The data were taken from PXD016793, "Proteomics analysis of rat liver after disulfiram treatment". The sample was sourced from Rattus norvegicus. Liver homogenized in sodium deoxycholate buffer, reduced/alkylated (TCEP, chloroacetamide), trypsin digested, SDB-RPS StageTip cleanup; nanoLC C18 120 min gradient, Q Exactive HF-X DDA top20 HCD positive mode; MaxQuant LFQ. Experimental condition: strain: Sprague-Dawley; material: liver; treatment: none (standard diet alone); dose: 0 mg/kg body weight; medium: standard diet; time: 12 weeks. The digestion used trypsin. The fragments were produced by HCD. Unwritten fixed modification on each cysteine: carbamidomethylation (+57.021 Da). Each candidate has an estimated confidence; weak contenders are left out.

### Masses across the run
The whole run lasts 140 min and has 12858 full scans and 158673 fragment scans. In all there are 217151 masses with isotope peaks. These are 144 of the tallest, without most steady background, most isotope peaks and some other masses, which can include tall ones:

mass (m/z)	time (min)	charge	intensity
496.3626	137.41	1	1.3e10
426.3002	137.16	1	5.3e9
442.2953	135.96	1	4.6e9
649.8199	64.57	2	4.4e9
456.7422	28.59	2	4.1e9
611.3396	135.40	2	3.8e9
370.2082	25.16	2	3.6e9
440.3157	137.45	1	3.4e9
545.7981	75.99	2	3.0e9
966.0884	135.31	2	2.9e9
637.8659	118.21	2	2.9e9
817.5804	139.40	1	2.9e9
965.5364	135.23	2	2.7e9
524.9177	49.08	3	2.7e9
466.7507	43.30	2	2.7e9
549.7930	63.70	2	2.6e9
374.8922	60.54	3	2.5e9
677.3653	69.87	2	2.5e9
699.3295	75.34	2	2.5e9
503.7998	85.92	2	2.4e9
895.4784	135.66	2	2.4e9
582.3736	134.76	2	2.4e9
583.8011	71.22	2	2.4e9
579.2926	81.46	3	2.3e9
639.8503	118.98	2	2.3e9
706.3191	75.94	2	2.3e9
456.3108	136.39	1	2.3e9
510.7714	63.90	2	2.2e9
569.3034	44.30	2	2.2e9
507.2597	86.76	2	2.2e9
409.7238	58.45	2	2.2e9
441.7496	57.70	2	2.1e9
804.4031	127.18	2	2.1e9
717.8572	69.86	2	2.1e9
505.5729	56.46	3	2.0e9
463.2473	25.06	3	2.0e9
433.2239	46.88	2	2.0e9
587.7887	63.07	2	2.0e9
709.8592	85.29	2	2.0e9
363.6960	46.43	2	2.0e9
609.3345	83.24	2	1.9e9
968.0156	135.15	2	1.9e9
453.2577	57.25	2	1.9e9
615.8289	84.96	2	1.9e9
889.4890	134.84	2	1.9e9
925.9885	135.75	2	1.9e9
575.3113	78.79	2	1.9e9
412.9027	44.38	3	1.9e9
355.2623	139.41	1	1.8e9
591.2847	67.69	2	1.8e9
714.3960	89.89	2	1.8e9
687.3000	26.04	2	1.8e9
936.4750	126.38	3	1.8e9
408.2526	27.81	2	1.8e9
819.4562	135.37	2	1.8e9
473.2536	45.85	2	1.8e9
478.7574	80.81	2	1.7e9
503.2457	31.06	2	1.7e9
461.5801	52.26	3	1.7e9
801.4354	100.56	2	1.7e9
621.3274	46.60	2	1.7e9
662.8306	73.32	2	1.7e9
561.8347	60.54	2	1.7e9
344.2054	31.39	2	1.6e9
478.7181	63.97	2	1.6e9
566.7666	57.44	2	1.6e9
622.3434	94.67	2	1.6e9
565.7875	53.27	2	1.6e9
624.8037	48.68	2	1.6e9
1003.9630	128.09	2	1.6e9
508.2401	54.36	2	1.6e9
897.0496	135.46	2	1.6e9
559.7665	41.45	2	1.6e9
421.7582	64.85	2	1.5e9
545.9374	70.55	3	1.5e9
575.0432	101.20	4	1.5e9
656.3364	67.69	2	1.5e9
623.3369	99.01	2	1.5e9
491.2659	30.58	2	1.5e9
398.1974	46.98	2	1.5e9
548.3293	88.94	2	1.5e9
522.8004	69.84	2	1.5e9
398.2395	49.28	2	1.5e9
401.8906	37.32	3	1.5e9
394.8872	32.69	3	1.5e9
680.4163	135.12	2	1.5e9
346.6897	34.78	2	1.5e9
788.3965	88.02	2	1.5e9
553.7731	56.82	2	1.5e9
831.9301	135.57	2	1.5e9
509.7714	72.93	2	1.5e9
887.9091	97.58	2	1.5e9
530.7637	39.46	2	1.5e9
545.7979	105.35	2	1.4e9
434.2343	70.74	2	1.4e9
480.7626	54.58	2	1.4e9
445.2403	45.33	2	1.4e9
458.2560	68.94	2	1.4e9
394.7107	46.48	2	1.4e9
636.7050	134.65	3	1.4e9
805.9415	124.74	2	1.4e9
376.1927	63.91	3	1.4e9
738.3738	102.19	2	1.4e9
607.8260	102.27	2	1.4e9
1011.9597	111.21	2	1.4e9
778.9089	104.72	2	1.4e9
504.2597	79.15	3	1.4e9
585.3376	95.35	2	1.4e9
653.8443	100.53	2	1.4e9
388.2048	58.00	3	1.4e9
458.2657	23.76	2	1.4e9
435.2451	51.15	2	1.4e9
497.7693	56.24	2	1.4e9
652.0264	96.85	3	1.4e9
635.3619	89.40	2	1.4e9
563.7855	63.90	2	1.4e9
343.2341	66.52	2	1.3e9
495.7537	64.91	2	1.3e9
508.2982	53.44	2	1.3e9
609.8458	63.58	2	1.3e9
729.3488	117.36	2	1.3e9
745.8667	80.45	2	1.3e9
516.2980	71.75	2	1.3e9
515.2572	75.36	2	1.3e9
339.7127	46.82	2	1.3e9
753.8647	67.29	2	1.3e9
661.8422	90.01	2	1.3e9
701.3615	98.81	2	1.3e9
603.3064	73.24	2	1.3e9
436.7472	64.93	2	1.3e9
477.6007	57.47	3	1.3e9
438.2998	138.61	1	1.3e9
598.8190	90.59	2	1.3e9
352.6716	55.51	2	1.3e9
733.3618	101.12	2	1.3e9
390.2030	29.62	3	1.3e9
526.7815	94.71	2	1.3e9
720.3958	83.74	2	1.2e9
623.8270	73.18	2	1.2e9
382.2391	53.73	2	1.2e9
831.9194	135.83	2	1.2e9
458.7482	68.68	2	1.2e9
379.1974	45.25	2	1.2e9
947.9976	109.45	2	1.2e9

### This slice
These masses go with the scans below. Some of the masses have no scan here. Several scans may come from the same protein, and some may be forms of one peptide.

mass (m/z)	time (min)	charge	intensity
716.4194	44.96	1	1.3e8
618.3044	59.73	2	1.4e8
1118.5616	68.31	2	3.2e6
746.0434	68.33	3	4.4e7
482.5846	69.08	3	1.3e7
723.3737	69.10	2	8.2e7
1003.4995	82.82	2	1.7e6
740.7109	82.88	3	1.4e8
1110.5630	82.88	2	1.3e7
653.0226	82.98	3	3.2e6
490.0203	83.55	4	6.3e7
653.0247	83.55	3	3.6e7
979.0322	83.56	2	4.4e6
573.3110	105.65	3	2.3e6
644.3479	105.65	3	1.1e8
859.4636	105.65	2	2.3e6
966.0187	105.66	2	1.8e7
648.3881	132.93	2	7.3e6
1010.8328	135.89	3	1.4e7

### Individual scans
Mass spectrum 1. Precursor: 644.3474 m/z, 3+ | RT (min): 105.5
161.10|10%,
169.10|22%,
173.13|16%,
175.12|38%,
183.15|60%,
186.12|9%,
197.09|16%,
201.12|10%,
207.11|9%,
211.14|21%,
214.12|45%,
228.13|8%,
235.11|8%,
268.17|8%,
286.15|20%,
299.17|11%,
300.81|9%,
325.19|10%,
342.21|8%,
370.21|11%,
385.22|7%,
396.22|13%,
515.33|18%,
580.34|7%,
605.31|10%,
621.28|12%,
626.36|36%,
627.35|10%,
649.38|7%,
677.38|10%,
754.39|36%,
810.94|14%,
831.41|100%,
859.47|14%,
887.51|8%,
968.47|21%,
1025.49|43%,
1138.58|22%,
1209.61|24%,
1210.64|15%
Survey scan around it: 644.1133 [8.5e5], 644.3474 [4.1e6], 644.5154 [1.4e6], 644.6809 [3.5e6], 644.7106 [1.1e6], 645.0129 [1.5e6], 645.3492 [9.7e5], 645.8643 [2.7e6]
Fragment assignments:
175.12: y1
621.28: y6
831.41: y8
968.47: y9
1025.49: y10
1138.58: y11
1209.61: y12
605.31: y12(2+)
754.39: y16(2+)
810.94: y17(2+)
859.47: y18(2+)
214.12: b2
286.15: y3-17
197.09: b2-17
186.12: a2
183.15: int(PL-28)
211.14: int(PL)
228.13: int(LGG)
268.17: int(PLG)
299.17: int(LGGA)
325.19: int(NPL)
Proposed peptides:
1. VNPLGGAIALGHPLGCTGAR [near certain, 99%]

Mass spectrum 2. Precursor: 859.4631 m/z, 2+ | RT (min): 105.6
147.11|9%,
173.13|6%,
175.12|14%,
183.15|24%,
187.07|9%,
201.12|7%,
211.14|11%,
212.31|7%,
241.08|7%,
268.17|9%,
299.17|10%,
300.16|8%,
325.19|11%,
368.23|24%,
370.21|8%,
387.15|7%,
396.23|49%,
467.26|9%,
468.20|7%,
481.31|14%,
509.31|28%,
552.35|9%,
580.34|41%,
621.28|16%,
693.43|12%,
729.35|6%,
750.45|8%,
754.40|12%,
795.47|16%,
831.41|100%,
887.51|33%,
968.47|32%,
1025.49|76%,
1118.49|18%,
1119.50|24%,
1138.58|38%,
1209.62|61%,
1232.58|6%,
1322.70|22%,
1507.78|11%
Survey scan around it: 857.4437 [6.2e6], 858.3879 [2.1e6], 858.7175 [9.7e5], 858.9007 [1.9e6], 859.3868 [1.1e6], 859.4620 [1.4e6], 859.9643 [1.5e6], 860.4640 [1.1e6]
Relative to scan 1, the neutral mass is about 213.11 Da lighter. The two peak together, so the shorter may have broken off the longer in the ion source. The peaks in common include that scan's y1, y6, y8, y9, y10, y11, y12 and y16(2+).
Fragment assignments:
175.12: y1
621.28: y6
831.41: y8
968.47: y9
1025.49: y10
1138.58: y11
1209.62: y12
1322.70: y13
1507.78: y16
754.40: y16(2+)
211.14: b2
268.17: b3
325.19: b4
396.23: b5
509.31: b6
580.34: b7
693.43: b8
750.45: b9
887.51: b10
183.15: a2
368.23: a5
481.31: a6
552.35: a7
299.17: int(LGGA)
Proposed peptides:
1. PLGGAIALGHPLGCTGAR [near certain, 99%]

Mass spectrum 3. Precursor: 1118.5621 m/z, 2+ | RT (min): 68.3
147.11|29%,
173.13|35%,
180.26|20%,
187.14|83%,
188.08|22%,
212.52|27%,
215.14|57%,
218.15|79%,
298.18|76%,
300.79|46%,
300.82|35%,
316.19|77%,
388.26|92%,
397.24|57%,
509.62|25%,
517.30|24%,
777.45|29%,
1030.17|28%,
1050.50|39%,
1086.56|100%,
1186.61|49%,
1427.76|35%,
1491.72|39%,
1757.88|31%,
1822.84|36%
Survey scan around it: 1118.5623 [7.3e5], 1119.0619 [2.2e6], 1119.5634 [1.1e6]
Fragment assignments:
147.11: y1
218.15: y2
388.26: y4
517.30: y5
1050.50: y10
215.14: b2
316.19: b3
1186.61: b11
1427.76: y14-64
1757.88: y17-64
298.18: b3-18
397.24: b4-18
187.14: a2
1086.56: p-64(2+)
Proposed peptides:
1. TITVSQDEGVRPSTTM[+15.9949]EGLAK [very likely, 90%]

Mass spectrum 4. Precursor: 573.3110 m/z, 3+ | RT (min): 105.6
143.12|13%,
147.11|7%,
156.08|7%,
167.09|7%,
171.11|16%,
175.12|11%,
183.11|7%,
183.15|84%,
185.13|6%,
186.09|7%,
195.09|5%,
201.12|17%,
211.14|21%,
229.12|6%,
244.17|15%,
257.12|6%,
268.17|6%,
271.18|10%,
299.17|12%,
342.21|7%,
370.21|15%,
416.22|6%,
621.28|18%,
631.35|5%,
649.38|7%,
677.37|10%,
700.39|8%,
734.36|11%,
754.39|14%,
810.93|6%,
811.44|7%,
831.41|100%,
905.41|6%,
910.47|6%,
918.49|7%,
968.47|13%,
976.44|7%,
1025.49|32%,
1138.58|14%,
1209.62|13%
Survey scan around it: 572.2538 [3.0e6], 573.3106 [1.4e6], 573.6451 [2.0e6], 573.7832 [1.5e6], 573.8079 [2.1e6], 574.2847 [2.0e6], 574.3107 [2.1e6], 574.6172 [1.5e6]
Same neutral mass as scan 2, in a different charge state and at about the same time. Recurring here: that scan's y1, y6, y8, y9, y10, y11, y12 and y16(2+).
Fragment assignments:
175.12: y1
621.28: y6
734.36: y7
831.41: y8
968.47: y9
1025.49: y10
1138.58: y11
1209.62: y12
754.39: y16(2+)
810.93: y17(2+)
211.14: b2
268.17: b3
183.15: a2
143.12: int(LG-28)
167.09: int(GH-28)
171.11: int(LG)
185.13: int(AI)
186.09: int(GGA)
195.09: int(GH)
299.17: int(LGGA)
811.44: y17(2+)+i
Proposed peptides:
1. PLGGAIALGHPLGCTGAR [near certain, 99%]

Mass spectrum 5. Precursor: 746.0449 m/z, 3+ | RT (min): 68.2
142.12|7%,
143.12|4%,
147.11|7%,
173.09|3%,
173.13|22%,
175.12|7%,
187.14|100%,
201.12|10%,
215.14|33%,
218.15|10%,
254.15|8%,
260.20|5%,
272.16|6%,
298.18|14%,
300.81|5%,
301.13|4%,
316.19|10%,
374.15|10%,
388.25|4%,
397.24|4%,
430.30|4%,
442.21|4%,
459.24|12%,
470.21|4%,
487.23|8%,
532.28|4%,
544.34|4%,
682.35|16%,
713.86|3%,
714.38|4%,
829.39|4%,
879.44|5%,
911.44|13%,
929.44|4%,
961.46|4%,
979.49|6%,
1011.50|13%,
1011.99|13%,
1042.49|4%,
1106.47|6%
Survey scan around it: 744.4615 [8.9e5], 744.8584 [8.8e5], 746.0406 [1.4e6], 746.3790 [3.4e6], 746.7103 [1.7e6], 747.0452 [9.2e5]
Same neutral mass as scan 3, in a different charge state and at about the same time. Recurring here: scan 3's b2, b3, y1, y2 and y4.
Fragment assignments:
147.11: y1
218.15: y2
388.25: y4
911.44: y17(2+)
1011.50: y19(2+)
215.14: b2
316.19: b3
201.12: y2-17
879.44: y17-64(2+)
979.49: y19-64(2+)
298.18: b3-18
397.24: b4-18
187.14: a2
Proposed peptides:
1. TITVSQDEGVRPSTTM[+15.9949]EGLAK [very likely, 90%]

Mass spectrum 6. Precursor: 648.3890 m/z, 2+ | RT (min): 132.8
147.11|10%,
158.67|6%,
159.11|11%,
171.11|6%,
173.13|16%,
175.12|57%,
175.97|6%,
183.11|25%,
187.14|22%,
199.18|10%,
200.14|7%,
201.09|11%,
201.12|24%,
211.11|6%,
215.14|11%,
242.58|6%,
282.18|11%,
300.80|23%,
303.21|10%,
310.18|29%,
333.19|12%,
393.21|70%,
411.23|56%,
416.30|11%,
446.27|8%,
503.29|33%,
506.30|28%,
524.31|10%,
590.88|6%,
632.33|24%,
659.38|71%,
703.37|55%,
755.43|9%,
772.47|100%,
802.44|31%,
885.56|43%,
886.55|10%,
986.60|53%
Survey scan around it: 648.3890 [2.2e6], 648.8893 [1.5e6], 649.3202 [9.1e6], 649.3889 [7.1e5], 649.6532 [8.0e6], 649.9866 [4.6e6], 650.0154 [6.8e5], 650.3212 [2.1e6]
Fragment assignments:
175.12: y1
303.21: y2
416.30: y3
659.38: y5
772.47: y6
885.56: y7
986.60: y8
211.11: b2
310.18: b3
411.23: b4
524.31: b5
393.21: b4-18
506.30: b5-18
183.11: a2
282.18: a3
173.13: int(VT-28)
187.14: int(TL-28)
201.12: int(VT)
215.14: int(TL)
Proposed peptides:
1. [-17.0265]-QVVTLLNELKR [near certain, 99%]
Likely co-fragmented peptide: DTNGENIAESLVAEGLASR (3+), giving y3 333.19, y5 503.29, y6 632.33, y7 703.37, y8 802.44

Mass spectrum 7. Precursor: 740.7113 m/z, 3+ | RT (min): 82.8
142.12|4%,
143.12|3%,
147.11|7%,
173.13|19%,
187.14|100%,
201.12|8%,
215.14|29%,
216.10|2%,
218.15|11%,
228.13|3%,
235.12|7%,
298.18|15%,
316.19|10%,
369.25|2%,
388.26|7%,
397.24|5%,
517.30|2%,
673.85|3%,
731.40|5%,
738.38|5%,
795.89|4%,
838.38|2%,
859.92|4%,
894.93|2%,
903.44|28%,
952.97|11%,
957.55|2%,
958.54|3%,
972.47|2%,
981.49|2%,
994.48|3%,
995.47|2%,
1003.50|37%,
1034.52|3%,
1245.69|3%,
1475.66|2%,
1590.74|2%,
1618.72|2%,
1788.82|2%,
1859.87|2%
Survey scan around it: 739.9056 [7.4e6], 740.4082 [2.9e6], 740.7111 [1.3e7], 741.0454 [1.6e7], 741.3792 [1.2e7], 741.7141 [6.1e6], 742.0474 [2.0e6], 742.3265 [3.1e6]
Against scan 3, this peptide measures about 16.00 Da lighter. Shared peaks include scan 3's b2, b3, y1, y2, y4 and y5. Moved by the same mass: scan 3's y10 to 1034.52.
Fragment assignments:
147.11: y1
218.15: y2
388.26: y4
517.30: y5
1034.52: y10
673.85: y13(2+)
738.38: y14(2+)
795.89: y15(2+)
859.92: y16(2+)
903.44: y17(2+)
952.97: y18(2+)
1003.50: y19(2+)
215.14: b2
316.19: b3
201.12: y2-17
894.93: y17-17(2+)
994.48: y19-18(2+)
298.18: b3-18
397.24: b4-18
187.14: a2
216.10: int(SQ)
Proposed peptides:
1. TITVSQDEGVRPSTTMEGLAK [near certain, 99%]

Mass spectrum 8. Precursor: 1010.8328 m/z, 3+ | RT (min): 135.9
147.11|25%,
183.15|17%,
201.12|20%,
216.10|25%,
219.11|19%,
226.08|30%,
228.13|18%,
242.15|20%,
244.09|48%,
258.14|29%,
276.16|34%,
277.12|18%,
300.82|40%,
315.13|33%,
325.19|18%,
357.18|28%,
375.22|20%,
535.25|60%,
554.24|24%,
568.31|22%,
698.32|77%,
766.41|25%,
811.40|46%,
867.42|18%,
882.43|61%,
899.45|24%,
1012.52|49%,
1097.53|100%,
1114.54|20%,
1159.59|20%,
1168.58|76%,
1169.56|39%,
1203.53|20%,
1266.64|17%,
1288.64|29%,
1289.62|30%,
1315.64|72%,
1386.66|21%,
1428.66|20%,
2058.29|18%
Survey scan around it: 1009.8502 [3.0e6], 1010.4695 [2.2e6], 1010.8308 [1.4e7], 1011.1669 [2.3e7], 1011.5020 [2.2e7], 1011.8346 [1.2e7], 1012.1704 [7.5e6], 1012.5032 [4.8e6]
Fragment assignments:
147.11: y1
276.16: y2
375.22: y3
535.25: y4
698.32: y5
811.40: y6
882.43: y7
1097.53: y9
1168.58: y10
1315.64: y11
1386.66: y12
242.15: b3
899.45: b9
1012.52: b10
1159.59: b11
1288.64: b12
258.14: y2-18
325.19: b4-18
766.41: b8-18
201.12: int(TV)
216.10: int(SQ)
219.11: int(AF)
226.08: int(NE-18)
228.13: int(IN)
244.09: int(NE)
277.12: int(FE)
315.13: int(NEA)
357.18: int(EIN)
Proposed peptides:
1. AGLTVNDIDIFEINEAFASQALYCVEK [near certain, 99%]

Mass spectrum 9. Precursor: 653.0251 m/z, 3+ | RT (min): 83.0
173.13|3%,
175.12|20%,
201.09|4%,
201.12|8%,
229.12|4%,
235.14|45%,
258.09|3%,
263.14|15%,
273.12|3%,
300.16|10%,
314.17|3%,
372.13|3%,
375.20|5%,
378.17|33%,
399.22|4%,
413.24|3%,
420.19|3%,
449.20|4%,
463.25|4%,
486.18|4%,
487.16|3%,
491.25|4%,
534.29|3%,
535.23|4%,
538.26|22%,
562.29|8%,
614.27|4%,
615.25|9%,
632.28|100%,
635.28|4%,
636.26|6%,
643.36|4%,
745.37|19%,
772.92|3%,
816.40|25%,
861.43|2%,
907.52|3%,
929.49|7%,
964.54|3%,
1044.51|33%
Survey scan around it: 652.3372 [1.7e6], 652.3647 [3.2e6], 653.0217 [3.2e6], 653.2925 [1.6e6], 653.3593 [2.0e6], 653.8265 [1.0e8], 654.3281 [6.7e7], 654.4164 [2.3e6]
Fragment assignments:
772.92: y14(2+)
201.09: b2
314.17: b3
413.24: b4
929.49: y8-17
Proposed peptides:
1. AEIVPVTTTVLDDKGDRK [toss-up, 60%]

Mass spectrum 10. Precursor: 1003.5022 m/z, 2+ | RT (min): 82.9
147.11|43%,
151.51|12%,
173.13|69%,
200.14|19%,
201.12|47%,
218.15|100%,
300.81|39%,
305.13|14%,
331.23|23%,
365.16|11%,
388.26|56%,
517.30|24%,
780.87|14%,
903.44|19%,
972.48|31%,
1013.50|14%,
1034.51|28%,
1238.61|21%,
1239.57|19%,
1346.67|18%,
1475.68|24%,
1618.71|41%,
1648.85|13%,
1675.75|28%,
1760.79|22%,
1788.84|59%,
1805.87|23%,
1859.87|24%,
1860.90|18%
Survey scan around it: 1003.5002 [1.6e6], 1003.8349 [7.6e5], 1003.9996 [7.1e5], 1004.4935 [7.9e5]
Relative to scan 7, the neutral mass is about 214.12 Da lighter. Recurring here: that scan's y1, y2, y4, y5, y10 and y17(2+).
Fragment assignments:
147.11: y1
218.15: y2
331.23: y3
388.26: y4
517.30: y5
1034.51: y10
1805.87: y17
903.44: y17(2+)
201.12: b2
972.48: b9
1675.75: b16
1788.84: b17
1859.87: b18
200.14: y2-18
173.13: a2
Proposed peptides:
1. TVSQDEGVRPSTTMEGLAK [very likely, 90%]

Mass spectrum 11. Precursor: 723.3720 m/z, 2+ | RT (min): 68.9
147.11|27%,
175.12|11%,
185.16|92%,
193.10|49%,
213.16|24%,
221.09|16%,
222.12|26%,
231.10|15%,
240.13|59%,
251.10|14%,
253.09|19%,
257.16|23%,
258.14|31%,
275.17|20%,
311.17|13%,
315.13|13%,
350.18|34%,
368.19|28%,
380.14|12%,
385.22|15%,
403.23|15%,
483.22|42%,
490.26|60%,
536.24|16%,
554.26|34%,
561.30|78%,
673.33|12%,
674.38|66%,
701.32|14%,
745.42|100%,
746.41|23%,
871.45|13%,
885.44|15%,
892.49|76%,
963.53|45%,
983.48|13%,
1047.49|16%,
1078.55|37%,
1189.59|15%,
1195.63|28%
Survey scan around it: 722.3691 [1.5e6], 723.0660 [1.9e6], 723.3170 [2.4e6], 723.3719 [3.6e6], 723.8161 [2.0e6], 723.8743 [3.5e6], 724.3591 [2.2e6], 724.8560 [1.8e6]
Fragment assignments:
147.11: y1
275.17: y2
403.23: y3
490.26: y4
561.30: y5
674.38: y6
745.42: y7
892.49: y8
963.53: y9
1078.55: y10
240.13: b2
368.19: b3
483.22: b4
554.26: b5
701.32: b6
885.44: b8
257.16: y2-18
258.14: y2-17
385.22: y3-18
1189.59: y11-17
222.12: b2-18
350.18: b3-18
536.24: b5-18
673.33: a6
315.13: int(QDA)
Proposed peptides:
1. [-17.0265]-QKQDAFALASQQK [near certain, 99%]

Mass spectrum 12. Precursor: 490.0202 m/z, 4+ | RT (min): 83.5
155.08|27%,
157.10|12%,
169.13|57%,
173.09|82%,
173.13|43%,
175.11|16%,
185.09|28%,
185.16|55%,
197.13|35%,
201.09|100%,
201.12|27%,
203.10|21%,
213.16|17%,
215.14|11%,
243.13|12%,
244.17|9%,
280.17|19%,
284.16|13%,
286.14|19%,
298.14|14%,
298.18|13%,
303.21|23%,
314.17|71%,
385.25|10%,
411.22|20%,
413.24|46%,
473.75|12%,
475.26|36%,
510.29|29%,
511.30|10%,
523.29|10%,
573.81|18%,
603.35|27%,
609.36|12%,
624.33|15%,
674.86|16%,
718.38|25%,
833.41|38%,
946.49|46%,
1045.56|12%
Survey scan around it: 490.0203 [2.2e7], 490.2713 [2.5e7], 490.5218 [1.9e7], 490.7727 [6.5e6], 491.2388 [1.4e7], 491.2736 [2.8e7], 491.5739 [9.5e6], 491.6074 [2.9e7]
Fragment assignments:
303.21: y2
475.26: y4
603.35: y5
718.38: y6
833.41: y7
946.49: y8
473.75: y8(2+)
1045.56: y9
523.29: y9(2+)
573.81: y10(2+)
624.33: y11(2+)
674.86: y12(2+)
201.09: b2
314.17: b3
413.24: b4
510.29: b5
609.36: b6
173.09: a2
169.13: int(VP-28)
173.13: int(VT-28)
175.11: int(TT-28)
185.09: int(TT-18)
185.16: int(IV-28)
197.13: int(VP)
201.12: int(VT)
203.10: int(TT)
213.16: int(IV)
215.14: int(EI-28)
243.13: int(EI)
280.17: int(PVT-18)
298.18: int(PVT)
Proposed peptides:
1. AEIVPVTTTVLDDKGDRK [near certain, 99%]

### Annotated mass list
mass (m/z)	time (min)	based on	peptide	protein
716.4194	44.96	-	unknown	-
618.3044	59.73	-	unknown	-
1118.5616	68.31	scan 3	TITVSQDEGVRPSTTM[+15.9949]EGLAK	Acaa1a (or a close relative)
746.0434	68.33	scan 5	TITVSQDEGVRPSTTM[+15.9949]EGLAK	Acaa1a (or a close relative)
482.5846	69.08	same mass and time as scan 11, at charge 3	[-17.0265]-QKQDAFALASQQK	Acaa1a (or a close relative)
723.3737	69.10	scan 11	[-17.0265]-QKQDAFALASQQK	Acaa1a (or a close relative)
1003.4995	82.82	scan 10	TVSQDEGVRPSTTMEGLAK	Acaa1a (or a close relative)
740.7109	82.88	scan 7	TITVSQDEGVRPSTTMEGLAK	Acaa1a (or a close relative)
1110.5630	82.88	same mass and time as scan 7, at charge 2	TITVSQDEGVRPSTTMEGLAK	Acaa1a (or a close relative)
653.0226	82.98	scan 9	AEIVPVTTTVLDDKGDRK (uncertain)	Acaa1a (or a close relative), if the peptide is right
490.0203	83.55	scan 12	AEIVPVTTTVLDDKGDRK	Acaa1a (or a close relative)
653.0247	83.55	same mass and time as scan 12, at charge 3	AEIVPVTTTVLDDKGDRK	Acaa1a (or a close relative)
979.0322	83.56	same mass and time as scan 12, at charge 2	AEIVPVTTTVLDDKGDRK	Acaa1a (or a close relative)
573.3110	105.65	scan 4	PLGGAIALGHPLGCTGAR	Acaa1a (or a close relative)
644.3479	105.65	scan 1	VNPLGGAIALGHPLGCTGAR	Acaa1a (or a close relative)
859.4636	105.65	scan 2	PLGGAIALGHPLGCTGAR	Acaa1a (or a close relative)
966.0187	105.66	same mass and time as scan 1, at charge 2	VNPLGGAIALGHPLGCTGAR	Acaa1a (or a close relative)
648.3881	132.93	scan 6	[-17.0265]-QVVTLLNELKR	Acaa1a (or a close relative)
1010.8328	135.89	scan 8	AGLTVNDIDIFEINEAFASQALYCVEK	Acaa1a (or a close relative)

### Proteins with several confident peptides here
- Scans 1, 2, 3, 4, 5, 6, 7, 8, 10, 11 and 12: 8 peptides of 3-ketoacyl-CoA thiolase A, peroxisomal (Acaa1a, P21775). These scans cover residues 207-219, 231-269, 342-368 and 376-406 of its 434 residues. Each could also come from a close relative. Scan 9 may belong here too.